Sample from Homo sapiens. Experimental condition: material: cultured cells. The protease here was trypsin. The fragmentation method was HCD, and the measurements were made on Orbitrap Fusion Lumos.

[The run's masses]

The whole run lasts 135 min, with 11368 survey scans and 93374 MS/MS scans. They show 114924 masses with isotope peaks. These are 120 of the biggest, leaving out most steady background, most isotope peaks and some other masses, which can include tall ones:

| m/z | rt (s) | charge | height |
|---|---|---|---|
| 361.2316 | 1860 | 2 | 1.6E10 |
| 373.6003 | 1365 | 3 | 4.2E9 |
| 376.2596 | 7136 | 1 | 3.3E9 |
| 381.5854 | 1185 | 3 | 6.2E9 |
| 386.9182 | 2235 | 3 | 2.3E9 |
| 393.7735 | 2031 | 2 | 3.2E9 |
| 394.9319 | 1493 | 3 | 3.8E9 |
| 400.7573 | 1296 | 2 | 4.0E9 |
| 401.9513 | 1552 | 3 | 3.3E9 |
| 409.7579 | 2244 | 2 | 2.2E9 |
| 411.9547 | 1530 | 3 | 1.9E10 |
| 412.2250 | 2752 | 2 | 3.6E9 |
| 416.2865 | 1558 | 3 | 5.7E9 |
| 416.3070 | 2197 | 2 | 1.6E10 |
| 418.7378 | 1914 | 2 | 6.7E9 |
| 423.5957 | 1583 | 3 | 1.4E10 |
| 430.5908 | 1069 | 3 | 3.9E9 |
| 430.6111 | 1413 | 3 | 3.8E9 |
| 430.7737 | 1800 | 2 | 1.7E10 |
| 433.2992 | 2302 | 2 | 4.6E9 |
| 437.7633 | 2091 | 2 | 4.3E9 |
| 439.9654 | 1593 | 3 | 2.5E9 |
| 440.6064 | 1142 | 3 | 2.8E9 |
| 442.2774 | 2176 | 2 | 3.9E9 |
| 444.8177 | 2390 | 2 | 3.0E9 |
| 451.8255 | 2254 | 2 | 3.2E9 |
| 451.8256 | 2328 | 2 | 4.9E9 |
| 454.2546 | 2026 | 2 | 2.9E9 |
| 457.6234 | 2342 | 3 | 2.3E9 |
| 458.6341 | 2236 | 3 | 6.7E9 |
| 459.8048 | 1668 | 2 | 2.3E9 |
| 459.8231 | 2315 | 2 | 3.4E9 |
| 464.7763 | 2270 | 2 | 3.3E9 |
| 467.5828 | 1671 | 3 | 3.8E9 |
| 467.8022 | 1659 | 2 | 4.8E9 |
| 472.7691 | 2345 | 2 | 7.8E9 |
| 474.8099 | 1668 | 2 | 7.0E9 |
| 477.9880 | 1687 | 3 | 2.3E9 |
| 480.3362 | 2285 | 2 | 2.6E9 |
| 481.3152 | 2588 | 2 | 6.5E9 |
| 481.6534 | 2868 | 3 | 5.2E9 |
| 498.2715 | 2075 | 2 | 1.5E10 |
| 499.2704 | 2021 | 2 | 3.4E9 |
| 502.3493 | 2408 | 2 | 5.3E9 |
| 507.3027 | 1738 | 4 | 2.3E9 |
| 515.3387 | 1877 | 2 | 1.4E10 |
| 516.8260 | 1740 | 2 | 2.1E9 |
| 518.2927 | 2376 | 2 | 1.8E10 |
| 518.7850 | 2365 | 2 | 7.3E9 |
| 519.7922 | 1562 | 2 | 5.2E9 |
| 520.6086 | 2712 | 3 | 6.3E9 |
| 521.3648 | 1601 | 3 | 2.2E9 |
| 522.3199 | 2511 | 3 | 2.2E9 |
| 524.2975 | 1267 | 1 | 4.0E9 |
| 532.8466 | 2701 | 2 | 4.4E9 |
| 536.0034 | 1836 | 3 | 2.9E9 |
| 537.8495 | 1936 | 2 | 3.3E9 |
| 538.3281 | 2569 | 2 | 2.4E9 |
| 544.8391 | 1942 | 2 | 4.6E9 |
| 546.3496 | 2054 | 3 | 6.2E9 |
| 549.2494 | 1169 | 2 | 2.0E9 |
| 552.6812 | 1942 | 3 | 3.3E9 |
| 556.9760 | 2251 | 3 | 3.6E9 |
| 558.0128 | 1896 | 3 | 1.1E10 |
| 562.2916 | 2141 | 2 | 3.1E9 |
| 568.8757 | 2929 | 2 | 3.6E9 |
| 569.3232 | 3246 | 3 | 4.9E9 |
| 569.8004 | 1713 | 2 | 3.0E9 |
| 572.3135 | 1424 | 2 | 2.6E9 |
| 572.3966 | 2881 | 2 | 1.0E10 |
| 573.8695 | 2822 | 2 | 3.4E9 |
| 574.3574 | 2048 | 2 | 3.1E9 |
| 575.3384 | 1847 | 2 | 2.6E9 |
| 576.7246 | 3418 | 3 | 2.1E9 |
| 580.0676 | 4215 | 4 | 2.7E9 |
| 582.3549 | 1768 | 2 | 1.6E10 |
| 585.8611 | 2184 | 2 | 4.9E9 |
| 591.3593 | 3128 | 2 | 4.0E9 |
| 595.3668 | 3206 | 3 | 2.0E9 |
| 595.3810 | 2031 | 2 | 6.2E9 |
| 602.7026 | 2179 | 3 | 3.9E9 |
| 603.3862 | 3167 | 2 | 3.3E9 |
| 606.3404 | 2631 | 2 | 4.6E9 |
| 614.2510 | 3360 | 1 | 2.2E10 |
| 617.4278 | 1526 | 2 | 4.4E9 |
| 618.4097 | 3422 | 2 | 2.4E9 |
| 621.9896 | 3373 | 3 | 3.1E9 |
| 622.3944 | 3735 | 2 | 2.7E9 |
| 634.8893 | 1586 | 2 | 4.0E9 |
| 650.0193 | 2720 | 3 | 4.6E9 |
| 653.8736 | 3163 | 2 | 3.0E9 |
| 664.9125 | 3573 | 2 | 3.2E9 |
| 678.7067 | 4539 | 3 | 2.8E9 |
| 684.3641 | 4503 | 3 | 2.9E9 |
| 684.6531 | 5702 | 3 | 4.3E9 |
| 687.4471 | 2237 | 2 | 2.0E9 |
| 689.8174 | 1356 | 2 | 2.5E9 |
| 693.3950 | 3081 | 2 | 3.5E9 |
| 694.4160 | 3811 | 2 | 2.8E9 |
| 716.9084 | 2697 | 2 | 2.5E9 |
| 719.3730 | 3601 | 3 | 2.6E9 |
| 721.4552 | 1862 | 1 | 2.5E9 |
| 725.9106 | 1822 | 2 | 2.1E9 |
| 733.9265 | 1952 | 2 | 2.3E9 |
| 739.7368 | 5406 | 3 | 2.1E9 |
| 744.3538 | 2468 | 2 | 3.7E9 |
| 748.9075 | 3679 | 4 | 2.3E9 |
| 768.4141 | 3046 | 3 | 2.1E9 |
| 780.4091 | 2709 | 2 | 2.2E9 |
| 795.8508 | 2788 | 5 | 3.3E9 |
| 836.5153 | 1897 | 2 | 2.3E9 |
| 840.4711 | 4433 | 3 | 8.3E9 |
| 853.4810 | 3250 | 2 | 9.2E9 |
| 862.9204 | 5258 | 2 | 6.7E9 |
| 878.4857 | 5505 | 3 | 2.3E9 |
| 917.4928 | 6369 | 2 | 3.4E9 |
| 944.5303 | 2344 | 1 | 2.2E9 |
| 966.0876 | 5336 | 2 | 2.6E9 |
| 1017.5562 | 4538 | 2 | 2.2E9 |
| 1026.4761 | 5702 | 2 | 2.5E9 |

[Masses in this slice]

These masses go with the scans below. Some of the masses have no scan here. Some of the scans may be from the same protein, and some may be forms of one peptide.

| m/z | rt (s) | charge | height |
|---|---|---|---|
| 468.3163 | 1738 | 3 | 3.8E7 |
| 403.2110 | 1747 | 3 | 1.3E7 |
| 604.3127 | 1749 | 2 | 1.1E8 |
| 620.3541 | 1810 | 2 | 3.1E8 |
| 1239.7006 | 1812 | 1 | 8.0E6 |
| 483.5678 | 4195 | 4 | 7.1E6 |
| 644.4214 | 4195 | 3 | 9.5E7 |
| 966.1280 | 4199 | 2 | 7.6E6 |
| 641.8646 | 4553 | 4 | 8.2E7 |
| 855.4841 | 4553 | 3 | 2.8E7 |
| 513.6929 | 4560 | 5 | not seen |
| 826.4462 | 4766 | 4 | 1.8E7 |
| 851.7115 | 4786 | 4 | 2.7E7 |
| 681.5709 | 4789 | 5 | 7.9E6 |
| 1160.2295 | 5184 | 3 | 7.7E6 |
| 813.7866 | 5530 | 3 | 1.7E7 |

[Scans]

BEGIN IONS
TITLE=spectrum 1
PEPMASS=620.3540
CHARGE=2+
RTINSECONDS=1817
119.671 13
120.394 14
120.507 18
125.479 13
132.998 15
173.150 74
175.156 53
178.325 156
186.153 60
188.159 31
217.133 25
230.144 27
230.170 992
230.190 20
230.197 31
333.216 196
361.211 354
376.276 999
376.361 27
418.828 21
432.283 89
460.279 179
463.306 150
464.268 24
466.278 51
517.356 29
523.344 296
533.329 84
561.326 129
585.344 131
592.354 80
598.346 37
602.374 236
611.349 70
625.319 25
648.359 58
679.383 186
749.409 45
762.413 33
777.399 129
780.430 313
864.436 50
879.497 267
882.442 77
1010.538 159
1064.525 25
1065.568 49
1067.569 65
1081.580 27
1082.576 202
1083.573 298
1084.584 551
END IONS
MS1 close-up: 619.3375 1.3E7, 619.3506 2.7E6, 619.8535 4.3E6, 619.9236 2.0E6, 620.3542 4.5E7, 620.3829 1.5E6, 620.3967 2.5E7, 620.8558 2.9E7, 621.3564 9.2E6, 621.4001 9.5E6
Peaks accounted for: y1 +K(tmt) (376.276) | y2 +S (463.306) | y3 +E (592.354) | y4 +S (679.383) | y5 +T (780.430) | y6 +V (879.497) | b1 +(tmt)-M (361.211) | b2 +V (460.279) | b3 +T (561.326) | b4 +S (648.359) | b5 +E (777.399) | b6 +S (864.436) | y5-H2O (762.413) | a1 (333.216) | a2 (432.283) | a3 (533.329) | a5 (749.409) | precursor-H2O++ (611.349) | tag ion (230.170)
Candidate: (tmt)-MVTSESK(tmt), very strong
Source protein: Transferrin receptor protein 1 (TFRC, P02786)

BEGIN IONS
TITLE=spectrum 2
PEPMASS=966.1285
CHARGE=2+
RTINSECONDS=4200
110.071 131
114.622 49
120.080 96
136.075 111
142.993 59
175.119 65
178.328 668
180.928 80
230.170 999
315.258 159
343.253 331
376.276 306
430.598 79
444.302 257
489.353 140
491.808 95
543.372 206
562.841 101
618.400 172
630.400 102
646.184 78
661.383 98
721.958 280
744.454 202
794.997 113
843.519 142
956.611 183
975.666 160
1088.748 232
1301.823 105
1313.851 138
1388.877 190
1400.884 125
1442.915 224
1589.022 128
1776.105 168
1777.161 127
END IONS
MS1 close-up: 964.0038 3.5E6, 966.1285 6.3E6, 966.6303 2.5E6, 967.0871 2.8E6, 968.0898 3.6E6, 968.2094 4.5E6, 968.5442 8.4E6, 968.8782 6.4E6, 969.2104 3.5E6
Peaks accounted for: y1 +K(tmt) (376.276) | y2 +I (489.353) | y3 +E (618.400) | y4 +K(tmt) (975.666) | y5 +L (1088.748) | y8 +SNV (1388.877) | y10 +TV (1589.022) | y10++ (794.997) | b1 +(tmt)-L (343.253) | b2 +T (444.302) | b3 +V (543.372) | b4 +S (630.400) | b5 +N (744.454) | b6 +V (843.519) | b7 +L (956.611) | b8 +K(tmt) (1313.851) | b9 +E (1442.915) | b9++ (721.958) | a1 (315.258) | tag ion (230.170)
Candidate: (tmt)-LTVSNVLK(tmt)EIK(tmt), very strong
Source protein: Transferrin receptor protein 1 (TFRC, P02786)

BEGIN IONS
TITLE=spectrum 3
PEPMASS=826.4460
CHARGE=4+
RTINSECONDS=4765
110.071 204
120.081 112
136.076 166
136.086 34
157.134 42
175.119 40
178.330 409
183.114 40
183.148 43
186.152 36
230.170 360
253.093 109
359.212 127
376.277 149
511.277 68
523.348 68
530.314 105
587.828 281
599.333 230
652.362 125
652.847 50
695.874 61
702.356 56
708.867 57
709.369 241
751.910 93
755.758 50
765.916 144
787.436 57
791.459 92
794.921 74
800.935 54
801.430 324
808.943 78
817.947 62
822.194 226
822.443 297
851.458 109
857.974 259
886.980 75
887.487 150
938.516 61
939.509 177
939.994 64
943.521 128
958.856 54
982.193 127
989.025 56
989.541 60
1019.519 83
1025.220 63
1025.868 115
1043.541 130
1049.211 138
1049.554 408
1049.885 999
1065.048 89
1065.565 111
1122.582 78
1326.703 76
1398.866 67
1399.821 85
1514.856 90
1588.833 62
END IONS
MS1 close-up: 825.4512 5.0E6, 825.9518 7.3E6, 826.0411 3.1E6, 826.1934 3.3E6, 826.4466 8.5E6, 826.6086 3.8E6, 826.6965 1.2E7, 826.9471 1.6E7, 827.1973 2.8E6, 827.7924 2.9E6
Peaks accounted for: y1 +K(tmt) (376.277) | y2 +F (523.348) | y7++ (599.333) | y8 +E (1326.703) | y10 +YV (1588.833) | y10++ (794.921) | y11++ +L (851.458) | y12++ +A (886.980) | y13++ +L (943.521) | y16++ +DEN (1122.582) | y21+++ (982.193) | b1 +(tmt)-E (359.212) | b5 (702.356) | b6++ +K(tmt) (530.314) | b7++ +D (587.828) | b9++ +EN (709.369) | b10++ +L (765.916) | b11++ +A (801.430) | b12++ +L (857.974) | b13++ +Y (939.509) | y4-NH3 (791.459) | precursor-NH3++++ (822.194) | Imm-F (120.081) | Imm-Y (136.076) | tag ion (230.170) | precursor-NH3++++ 13C (822.443) | y12++ 13C (887.487)
Candidate: (tmt)-EAGSQK(tmt)DENLALYVENQFREFK(tmt), very strong
Source protein: Transferrin receptor protein 1 (TFRC, P02786)

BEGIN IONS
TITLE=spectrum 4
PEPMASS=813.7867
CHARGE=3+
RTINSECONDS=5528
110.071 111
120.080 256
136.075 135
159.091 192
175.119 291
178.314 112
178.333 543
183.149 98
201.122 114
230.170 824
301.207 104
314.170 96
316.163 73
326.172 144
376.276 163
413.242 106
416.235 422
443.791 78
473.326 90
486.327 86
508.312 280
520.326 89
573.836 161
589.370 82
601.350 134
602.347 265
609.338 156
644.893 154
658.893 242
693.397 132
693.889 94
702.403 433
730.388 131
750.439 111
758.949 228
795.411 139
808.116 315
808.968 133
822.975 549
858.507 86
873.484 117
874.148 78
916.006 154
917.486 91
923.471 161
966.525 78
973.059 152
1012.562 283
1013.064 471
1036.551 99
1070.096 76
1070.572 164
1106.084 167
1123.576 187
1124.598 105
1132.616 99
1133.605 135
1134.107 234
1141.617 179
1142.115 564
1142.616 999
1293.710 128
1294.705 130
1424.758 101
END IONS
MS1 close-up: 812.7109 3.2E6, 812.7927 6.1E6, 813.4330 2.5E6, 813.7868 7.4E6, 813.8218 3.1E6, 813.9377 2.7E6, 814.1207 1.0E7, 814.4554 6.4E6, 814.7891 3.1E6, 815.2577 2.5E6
Peaks accounted for: y1 +R (175.119) | y5 (609.338) | y6 +W (795.411) | y7 +Q (923.471) | y8 +L (1036.551) | y9 +S (1123.576) | y11 +GL (1293.710) | y12 +M (1424.758) | y15++ +IK(tmt)E (1012.562) | y16++ +D (1070.096) | b1 +(tmt)-A (301.207) | b2 +D (416.235) | b4++ +IK(tmt) (443.791) | b5++ +E (508.312) | b6++ +M (573.836) | b7++ +G (602.347) | b8++ +L (658.893) | b9++ +S (702.403) | b10++ +L (758.949) | b11++ +Q (822.975) | b12++ +W (916.006) | y3-NH3 (316.163) | b9-H2O++ (693.397) | b9-NH3++ (693.889) | b10-NH3++ (750.439) | b16-NH3++ (1124.598) | precursor-NH3+++ (808.116) | LS internal (201.122) | Imm-Y (136.075) | Imm-W (159.091) | tag ion (230.170) | y15++ 13C (1013.064) | y11 13C (1294.705)
Candidate: (tmt)-ADIK(tmt)EMGLSLQWLYSAR, very strong
Source protein: Transferrin receptor protein 1 (TFRC, P02786)

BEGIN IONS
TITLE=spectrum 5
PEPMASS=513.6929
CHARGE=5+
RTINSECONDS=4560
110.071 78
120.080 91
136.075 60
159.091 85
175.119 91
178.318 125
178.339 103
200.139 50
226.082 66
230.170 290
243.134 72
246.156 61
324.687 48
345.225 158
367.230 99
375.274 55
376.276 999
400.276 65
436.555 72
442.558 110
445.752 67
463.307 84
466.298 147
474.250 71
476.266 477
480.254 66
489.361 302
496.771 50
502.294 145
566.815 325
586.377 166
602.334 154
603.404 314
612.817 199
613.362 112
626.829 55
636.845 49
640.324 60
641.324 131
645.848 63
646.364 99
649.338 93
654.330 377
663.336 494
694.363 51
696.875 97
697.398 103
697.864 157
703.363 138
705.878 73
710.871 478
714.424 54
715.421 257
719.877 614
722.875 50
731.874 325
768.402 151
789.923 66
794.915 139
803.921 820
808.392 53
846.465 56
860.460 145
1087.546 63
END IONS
Peaks accounted for: y1 +K(tmt) (376.276) | y2 +L (489.361) | y3 +N (603.404) | b1 +(tmt)-H (367.230) | b2 +V (466.298) | b3 +F (613.362) | b8 (1087.546) | b10++ +HT (663.336) | b10+++ (442.558) | b11++ +L (719.877) | b11+++ (480.254) | b12++ +P (768.402) | b13++ +A (803.921) | b14++ +L (860.460) | y3-NH3 (586.377) | y4-NH3 (715.421) | b10-H2O++ (654.330) | b11-H2O++ (710.871) | b13-H2O++ (794.915) | LE internal (243.134) | Imm-H (110.071) | Imm-F (120.080) | Imm-W (159.091) | tag ion (230.170)
Candidate: (tmt)-HVFWGSGSHTLPALLENLK(tmt), very strong
Source protein: Transferrin receptor protein 1 (TFRC, P02786)

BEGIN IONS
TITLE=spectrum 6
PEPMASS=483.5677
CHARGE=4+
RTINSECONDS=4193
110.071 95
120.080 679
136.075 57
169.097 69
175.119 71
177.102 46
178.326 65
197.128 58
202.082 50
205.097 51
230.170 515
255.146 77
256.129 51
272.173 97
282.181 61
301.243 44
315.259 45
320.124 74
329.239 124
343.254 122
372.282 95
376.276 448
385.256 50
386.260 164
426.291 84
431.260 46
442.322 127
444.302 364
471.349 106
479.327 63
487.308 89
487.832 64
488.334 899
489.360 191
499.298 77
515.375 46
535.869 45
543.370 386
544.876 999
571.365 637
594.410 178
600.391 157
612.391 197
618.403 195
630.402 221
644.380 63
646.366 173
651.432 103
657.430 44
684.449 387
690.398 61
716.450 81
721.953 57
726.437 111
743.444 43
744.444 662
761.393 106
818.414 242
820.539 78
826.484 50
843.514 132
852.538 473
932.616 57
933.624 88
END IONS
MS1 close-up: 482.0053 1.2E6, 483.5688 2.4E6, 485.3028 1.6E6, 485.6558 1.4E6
The same neutral mass as scan 2, in a different charge state and at about the same time. The peaks in common include that scan's b3, b4, b5, b6, b9++, y1, y2 and y3.
Peaks accounted for: y1 +K(tmt) (376.276) | y2 +I (489.360) | y3 +E (618.403) | y4++ +K(tmt) (488.334) | y5++ +L (544.876) | y6++ +V (594.410) | y7++ +N (651.432) | b1 +(tmt)-L (343.254) | b2 +T (444.302) | b3 +V (543.370) | b4 +S (630.402) | b5 +N (744.444) | b6 +V (843.514) | b8++ +LK(tmt) (657.430) | b9++ +E (721.953) | y2-H2O (471.349) | y3-H2O (600.391) | y4-H2O++ (479.327) | y5-H2O++ (535.869) | b2-H2O (426.291) | b4-H2O (612.391) | b5-H2O (726.437) | b6-NH3 (826.484) | a1 (315.259) | a3 (515.375) | a5 (716.450) | SN internal (202.082) | K(tmt)E internal (487.308) | tag ion (230.170)
Candidate: (tmt)-LTVSNVLK(tmt)EIK(tmt), very strong
Source protein: Transferrin receptor protein 1 (TFRC, P02786)

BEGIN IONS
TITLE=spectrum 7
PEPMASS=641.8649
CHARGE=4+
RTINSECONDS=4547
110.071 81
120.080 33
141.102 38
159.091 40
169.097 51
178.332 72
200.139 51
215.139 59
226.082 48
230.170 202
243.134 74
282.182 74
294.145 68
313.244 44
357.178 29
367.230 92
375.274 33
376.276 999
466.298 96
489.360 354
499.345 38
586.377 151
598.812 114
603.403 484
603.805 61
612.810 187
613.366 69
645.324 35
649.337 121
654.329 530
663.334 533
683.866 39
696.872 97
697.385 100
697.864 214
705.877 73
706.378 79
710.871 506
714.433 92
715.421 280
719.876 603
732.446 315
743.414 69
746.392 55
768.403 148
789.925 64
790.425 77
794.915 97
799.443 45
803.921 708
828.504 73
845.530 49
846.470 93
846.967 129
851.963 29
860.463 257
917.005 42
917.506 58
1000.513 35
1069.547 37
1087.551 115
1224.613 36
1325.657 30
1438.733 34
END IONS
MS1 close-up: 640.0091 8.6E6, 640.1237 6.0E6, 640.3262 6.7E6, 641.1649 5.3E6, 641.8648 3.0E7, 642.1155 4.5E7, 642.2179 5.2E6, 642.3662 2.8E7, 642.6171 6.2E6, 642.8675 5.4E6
Same neutral mass as scan 5, at another charge and at about the same time. Recurring here: scan 5's b10++, b11++, b12++, b13++, b14++, y1, y2 and y3.
Peaks accounted for: y1 +K(tmt) (376.276) | y2 +L (489.360) | y3 +N (603.403) | y4 +E (732.446) | y5 +L (845.530) | b1 +(tmt)-H (367.230) | b2 +V (466.298) | b3 +F (613.366) | b4 +W (799.443) | b7 +GSG (1000.513) | b8 +S (1087.551) | b9 +H (1224.613) | b9++ (612.810) | b10 +T (1325.657) | b10++ (663.334) | b11 +L (1438.733) | b11++ (719.876) | b12++ +P (768.403) | b13++ +A (803.921) | b14++ +L (860.463) | b15++ +L (917.005) | y3-NH3 (586.377) | y4-H2O (714.433) | y4-NH3 (715.421) | y5-NH3 (828.504) | b8-H2O (1069.547) | b9-H2O++ (603.805) | b10-H2O++ (654.329) | b11-H2O++ (710.871) | b13-H2O++ (794.915) | PA-CO internal (141.102) | PA internal (169.097) | TL internal (215.139) | LE internal (243.134) | LPA internal (282.182) | LEN internal (357.178) | Imm-H (110.071) | Imm-F (120.080) | Imm-W (159.091) | tag ion (230.170) | b15++ 13C (917.506)
Candidate: (tmt)-HVFWGSGSHTLPALLENLK(tmt), very strong
Source protein: Transferrin receptor protein 1 (TFRC, P02786)

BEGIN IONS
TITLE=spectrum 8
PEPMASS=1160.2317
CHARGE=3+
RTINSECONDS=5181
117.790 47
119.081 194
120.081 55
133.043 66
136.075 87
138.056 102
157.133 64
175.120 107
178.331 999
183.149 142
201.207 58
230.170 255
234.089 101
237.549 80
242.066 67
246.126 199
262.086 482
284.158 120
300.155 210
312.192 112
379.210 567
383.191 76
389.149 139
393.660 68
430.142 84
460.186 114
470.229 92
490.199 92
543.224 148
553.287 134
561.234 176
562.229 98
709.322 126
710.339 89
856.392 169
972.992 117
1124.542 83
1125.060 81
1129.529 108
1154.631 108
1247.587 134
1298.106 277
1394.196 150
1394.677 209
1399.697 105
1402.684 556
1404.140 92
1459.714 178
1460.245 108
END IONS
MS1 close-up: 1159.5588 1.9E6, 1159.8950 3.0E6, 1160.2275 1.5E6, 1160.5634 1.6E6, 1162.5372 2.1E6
Peaks accounted for: nothing assigned
Candidate: unassigned

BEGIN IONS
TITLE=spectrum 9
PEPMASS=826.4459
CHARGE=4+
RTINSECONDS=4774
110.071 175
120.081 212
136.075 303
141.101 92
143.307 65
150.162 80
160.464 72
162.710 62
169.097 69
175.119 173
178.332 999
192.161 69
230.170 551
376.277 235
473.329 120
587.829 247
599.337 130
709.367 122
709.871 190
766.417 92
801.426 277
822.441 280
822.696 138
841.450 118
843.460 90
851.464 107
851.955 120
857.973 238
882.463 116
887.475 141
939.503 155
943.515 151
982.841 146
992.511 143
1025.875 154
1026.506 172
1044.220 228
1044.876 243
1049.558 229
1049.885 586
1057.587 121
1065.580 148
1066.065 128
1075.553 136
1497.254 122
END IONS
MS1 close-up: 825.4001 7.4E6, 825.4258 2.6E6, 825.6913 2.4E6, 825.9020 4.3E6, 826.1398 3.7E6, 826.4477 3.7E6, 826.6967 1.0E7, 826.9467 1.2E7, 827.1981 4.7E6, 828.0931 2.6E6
The same precursor as scan 3 and at about the same time. Shared peaks include that scan's b9++, b11++, b12++, b13++, y1, y7++, y11++ and y13++.
Peaks accounted for: y1 +K(tmt) (376.277) | y7++ (599.337) | y11++ (851.464) | y13++ +LA (943.515) | b7++ (587.829) | b9++ +EN (709.367) | b11++ +LA (801.426) | b12++ +L (857.973) | b13++ +Y (939.503) | Imm-F (120.081) | Imm-Y (136.075) | tag ion (230.170) | b9++ 13C (709.871)
Candidate: (tmt)-EAGSQK(tmt)DENLALYVENQFREFK(tmt), strong
Source protein: Transferrin receptor protein 1 (TFRC, P02786)

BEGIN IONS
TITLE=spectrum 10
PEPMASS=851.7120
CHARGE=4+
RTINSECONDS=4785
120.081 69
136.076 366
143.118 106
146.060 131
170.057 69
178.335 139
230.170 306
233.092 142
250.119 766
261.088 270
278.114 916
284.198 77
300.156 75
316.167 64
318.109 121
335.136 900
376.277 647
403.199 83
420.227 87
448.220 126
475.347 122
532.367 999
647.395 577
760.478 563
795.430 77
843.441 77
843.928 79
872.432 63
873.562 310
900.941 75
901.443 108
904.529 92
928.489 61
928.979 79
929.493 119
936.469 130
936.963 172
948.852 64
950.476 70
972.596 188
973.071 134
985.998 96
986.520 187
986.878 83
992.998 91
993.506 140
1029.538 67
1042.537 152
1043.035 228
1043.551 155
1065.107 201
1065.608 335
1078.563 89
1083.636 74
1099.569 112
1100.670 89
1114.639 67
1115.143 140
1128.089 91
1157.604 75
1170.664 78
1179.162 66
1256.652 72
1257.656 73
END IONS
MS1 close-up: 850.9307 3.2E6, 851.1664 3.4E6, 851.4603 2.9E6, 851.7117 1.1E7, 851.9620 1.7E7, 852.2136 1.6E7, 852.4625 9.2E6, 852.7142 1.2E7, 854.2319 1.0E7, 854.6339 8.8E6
Peaks accounted for: y1 +K(tmt) (376.277) | y2 +V (475.347) | y3 +G (532.367) | y4 +D (647.395) | y5 +L (760.478) | y6 +I (873.562) | y15++ (1065.107) | y16++ +V (1114.639) | b2 +NY (278.114) | b3 +G (335.136) | b4 +I (448.220) | b2-NH3 (261.088) | b3-NH3 (318.109) | b9-H2O (901.443) | a2 (250.119) | a4 (420.227) | GIL internal (284.198) | LAD internal (300.156) | Imm-Y (136.076) | tag ion (230.170) | y15++ 13C (1065.608) | y16++ 13C (1115.143)
Candidate: NYGILADATEQVGQHK(tmt)DAYQVILDGVK(tmt), strong
Source protein: Apoptosis inhibitor 5 (API5, Q9BZZ5)

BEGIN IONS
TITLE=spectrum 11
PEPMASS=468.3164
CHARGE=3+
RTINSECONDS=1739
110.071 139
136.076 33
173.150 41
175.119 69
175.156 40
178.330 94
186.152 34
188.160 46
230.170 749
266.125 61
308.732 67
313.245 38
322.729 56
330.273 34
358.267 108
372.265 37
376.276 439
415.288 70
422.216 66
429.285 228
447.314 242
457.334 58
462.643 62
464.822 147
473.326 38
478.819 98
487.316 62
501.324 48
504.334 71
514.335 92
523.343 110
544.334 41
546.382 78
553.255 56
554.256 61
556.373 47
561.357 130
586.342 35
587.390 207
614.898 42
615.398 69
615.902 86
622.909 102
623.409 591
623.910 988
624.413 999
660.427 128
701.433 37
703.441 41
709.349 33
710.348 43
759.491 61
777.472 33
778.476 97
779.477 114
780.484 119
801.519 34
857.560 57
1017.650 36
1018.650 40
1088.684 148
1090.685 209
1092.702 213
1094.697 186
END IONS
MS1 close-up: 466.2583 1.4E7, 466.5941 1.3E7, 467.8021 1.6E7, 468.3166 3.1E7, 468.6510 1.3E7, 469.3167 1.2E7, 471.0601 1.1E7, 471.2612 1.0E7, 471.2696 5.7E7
Peaks accounted for: y1 +K(tmt) (376.276) | y2 +A (447.314) | y3 +V (546.382) | y4 +N (660.427) | y5 +V (759.491) | b2++ +(tmt)-GK(tmt) (322.729) | b3++ +V (372.265) | b4 +N (857.560) | b4++ (429.285) | b5++ +V (478.819) | b6++ +A (514.335) | y1-H2O (358.267) | precursor-NH3+++ (462.643) | tag ion (230.170)
Candidate: (tmt)-GK(tmt)VNVAK(tmt), very strong
Source protein: Serine/threonine-protein kinase RIO2 (RIOK2, Q9BVS4)

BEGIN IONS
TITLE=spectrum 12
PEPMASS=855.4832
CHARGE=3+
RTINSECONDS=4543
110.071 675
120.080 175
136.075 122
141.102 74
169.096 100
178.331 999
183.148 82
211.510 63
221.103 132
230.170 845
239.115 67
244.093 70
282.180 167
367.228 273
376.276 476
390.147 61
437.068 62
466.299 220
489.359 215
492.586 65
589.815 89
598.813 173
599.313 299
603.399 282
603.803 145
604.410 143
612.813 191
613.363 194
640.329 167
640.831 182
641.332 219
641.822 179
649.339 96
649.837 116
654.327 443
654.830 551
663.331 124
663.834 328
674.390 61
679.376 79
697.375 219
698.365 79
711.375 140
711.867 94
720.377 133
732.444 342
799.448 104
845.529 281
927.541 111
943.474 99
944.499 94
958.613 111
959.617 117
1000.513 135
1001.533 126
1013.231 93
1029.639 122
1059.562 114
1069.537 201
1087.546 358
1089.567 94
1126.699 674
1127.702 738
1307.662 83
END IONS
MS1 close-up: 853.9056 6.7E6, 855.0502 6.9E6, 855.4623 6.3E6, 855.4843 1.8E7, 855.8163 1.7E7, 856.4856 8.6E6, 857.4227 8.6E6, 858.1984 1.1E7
Same neutral mass as scan 5, in a different charge state and at about the same time. Shared peaks include scan 5's b1, b2, b3, b8, b10++, y1, y2 and y3.
Peaks accounted for: y1 +K(tmt) (376.276) | y2 +L (489.359) | y3 +N (603.399) | y4 +E (732.444) | y5 +L (845.529) | y6 +L (958.613) | y7 +A (1029.639) | y8 +P (1126.699) | b1 +(tmt)-H (367.228) | b2 +V (466.299) | b3 +F (613.363) | b4 +W (799.448) | b7 +GSG (1000.513) | b8 +S (1087.546) | b9++ +H (612.813) | b10++ +T (663.331) | b8-H2O (1069.537) | b9-H2O++ (603.803) | b10-H2O (1307.662) | b10-H2O++ (654.327) | a8 (1059.562) | PA-CO internal (141.102) | PA internal (169.096) | HT-H2O internal (221.103) | HT internal (239.115) | EN internal (244.093) | LPA internal (282.180) | Imm-H (110.071) | Imm-F (120.080) | tag ion (230.170) | b10-H2O++ 13C (654.830) | y6 13C (959.617) | y8 13C (1127.702)
Candidate: (tmt)-HVFWGSGSHTLPALLENLK(tmt), very strong
Source protein: Transferrin receptor protein 1 (TFRC, P02786)

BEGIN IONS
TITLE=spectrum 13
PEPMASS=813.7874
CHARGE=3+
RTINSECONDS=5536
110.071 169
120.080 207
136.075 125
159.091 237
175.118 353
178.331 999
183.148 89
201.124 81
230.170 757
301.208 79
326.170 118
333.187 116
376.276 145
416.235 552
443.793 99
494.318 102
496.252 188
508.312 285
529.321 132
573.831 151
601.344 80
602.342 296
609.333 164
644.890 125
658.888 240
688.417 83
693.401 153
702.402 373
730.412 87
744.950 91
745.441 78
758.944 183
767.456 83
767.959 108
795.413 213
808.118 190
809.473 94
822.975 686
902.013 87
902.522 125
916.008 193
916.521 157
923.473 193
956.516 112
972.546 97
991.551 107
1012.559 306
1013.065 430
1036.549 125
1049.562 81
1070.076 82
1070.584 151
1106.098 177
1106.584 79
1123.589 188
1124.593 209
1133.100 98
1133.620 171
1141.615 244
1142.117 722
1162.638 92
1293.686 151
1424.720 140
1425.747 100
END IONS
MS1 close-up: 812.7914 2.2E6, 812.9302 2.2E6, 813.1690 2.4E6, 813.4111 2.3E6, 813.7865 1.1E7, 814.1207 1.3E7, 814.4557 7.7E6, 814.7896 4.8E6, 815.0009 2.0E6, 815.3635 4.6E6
The same precursor as scan 4 and at about the same time. Shared peaks include scan 4's y5, y6, y7, y8, y9, y11, y15++ and y16++.
Peaks accounted for: y1 +R (175.118) | y3 +SA (333.187) | y4 +Y (496.252) | y5 +L (609.333) | y6 +W (795.413) | y7 +Q (923.473) | y8 +L (1036.549) | y9 +S (1123.589) | y11 +GL (1293.686) | y12 +M (1424.720) | y15++ +IK(tmt)E (1012.559) | y16++ +D (1070.076) | b1 +(tmt)-A (301.208) | b2 +D (416.235) | b3 +I (529.321) | b4++ +K(tmt) (443.793) | b5++ +E (508.312) | b6++ +M (573.831) | b7++ +G (602.342) | b8++ +L (658.888) | b9++ +S (702.402) | b10++ +L (758.944) | b11++ +Q (822.975) | b12++ +W (916.008) | b13++ +L (972.546) | b16++ +YSA (1133.100) | b9-H2O++ (693.401) | b16-NH3++ (1124.593) | precursor-NH3+++ (808.118) | LS internal (201.124) | Imm-Y (136.075) | Imm-W (159.091) | tag ion (230.170) | y15++ 13C (1013.065) | y16++ 13C (1070.584)
Candidate: (tmt)-ADIK(tmt)EMGLSLQWLYSAR, very strong
Source protein: Transferrin receptor protein 1 (TFRC, P02786)

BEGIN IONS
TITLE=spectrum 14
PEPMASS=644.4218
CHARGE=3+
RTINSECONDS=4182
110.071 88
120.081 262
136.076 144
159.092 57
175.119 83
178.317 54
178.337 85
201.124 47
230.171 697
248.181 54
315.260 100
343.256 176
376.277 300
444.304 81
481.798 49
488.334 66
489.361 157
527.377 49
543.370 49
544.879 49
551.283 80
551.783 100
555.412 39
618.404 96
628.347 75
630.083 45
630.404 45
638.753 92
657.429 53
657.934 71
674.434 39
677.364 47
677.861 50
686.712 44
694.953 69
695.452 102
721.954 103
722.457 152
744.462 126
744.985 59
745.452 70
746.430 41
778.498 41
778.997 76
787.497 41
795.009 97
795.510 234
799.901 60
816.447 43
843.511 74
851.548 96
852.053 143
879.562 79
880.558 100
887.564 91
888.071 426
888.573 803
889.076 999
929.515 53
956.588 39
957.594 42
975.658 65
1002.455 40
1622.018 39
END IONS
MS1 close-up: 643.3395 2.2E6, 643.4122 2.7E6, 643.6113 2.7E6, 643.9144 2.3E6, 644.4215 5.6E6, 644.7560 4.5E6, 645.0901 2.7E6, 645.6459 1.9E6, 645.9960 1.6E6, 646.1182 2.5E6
The same neutral mass as scan 2, at another charge and at about the same time. Recurring here: scan 2's b4, b6, b9++, y1, y2, y3, y4 and y10++.
Peaks accounted for: y1 +K(tmt) (376.277) | y2 +I (489.361) | y3 +E (618.404) | y4 +K(tmt) (975.658) | y4++ (488.334) | y5++ +L (544.879) | y8++ +SNV (694.953) | y10++ +TV (795.009) | b1 +(tmt)-L (343.256) | b2 +T (444.304) | b3 +V (543.370) | b4 +S (630.404) | b6 +NV (843.511) | b8++ +LK(tmt) (657.429) | b9++ +E (721.954) | b10++ +I (778.498) | a1 (315.260) | precursor-NH3+++ (638.753) | tag ion (230.171) | b8++ 13C (657.934) | y8++ 13C (695.452) | b9++ 13C (722.457) | b10++ 13C (778.997)
Candidate: (tmt)-LTVSNVLK(tmt)EIK(tmt), very strong
Source protein: Transferrin receptor protein 1 (TFRC, P02786)

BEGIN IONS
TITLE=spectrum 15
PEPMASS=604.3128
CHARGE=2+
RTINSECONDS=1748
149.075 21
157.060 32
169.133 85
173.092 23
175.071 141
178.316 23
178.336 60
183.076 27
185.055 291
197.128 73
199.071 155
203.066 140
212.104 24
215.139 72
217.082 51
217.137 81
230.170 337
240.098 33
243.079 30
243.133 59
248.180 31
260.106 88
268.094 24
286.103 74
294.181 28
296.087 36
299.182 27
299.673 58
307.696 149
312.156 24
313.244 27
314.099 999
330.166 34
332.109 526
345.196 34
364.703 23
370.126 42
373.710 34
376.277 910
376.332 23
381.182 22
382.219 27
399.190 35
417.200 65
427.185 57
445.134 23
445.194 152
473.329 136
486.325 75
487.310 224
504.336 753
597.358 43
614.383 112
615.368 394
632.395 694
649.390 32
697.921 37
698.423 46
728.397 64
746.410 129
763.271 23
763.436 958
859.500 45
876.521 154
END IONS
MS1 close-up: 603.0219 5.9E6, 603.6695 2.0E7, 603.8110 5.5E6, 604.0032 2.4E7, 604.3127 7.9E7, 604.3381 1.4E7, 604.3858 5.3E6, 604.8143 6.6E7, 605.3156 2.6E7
Peaks accounted for: y1 +K(tmt) (376.277) | y2 +Q (504.336) | y3 +Q (632.395) | y4 +M (763.436) | y4++ (382.219) | y5 +I (876.521) | b2 +DS (203.066) | b3 +E (332.109) | b4 +I (445.194) | y2-H2O (486.325) | y2-NH3 (487.310) | y3-H2O (614.383) | y3-NH3 (615.368) | y4-NH3 (746.410) | y4-NH3++ (373.710) | y5-NH3 (859.500) | b2-H2O (185.055) | b3-H2O (314.099) | b4-H2O (427.185) | a2 (175.071) | a4 (417.200) | SE-H2O internal (199.071) | EI-CO internal (215.139) | SE internal (217.082) | EI internal (243.133) | MQ internal (260.106) | SEI-H2O internal (312.156) | SEI internal (330.166) | tag ion (230.170)
Candidate: DSEIMQQK(tmt), very strong
Source protein: Small EDRK-rich factor 2 (SERF2, P84101)

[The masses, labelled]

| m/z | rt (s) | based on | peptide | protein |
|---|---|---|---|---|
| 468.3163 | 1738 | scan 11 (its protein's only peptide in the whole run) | (tmt)-GK(tmt)VNVAK(tmt) | RIOK2 (rests on one peptide) |
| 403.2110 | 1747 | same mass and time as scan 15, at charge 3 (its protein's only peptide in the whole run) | DSEIMQQK(tmt) | SERF2 (rests on one peptide) |
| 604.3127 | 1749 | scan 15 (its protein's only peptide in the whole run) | DSEIMQQK(tmt) | SERF2 (rests on one peptide) |
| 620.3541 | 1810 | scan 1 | (tmt)-MVTSESK(tmt) | TFRC |
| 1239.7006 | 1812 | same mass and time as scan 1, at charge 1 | (tmt)-MVTSESK(tmt) | TFRC |
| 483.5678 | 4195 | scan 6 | (tmt)-LTVSNVLK(tmt)EIK(tmt) | TFRC |
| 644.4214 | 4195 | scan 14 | (tmt)-LTVSNVLK(tmt)EIK(tmt) | TFRC |
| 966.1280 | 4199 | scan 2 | (tmt)-LTVSNVLK(tmt)EIK(tmt) | TFRC |
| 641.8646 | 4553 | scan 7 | (tmt)-HVFWGSGSHTLPALLENLK(tmt) | TFRC |
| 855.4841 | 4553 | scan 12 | (tmt)-HVFWGSGSHTLPALLENLK(tmt) | TFRC |
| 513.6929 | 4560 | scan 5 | (tmt)-HVFWGSGSHTLPALLENLK(tmt) | TFRC |
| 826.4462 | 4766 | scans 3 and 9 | (tmt)-EAGSQK(tmt)DENLALYVENQFREFK(tmt) | TFRC |
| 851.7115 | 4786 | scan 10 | NYGILADATEQVGQHK(tmt)DAYQVILDGVK(tmt) | API5 |
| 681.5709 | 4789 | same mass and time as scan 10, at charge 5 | NYGILADATEQVGQHK(tmt)DAYQVILDGVK(tmt) | API5 |
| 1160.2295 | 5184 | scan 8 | unassigned | - |
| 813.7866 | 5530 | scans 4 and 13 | (tmt)-ADIK(tmt)EMGLSLQWLYSAR | TFRC |

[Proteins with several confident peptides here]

- Scans 1, 2, 3, 4, 5, 6, 7, 9, 12, 13 and 14: 5 peptides of Transferrin receptor protein 1 (TFRC, P02786). These scans cover residues 156-177, 365-371, 375-385, 630-646 and 699-717 of its 760 residues.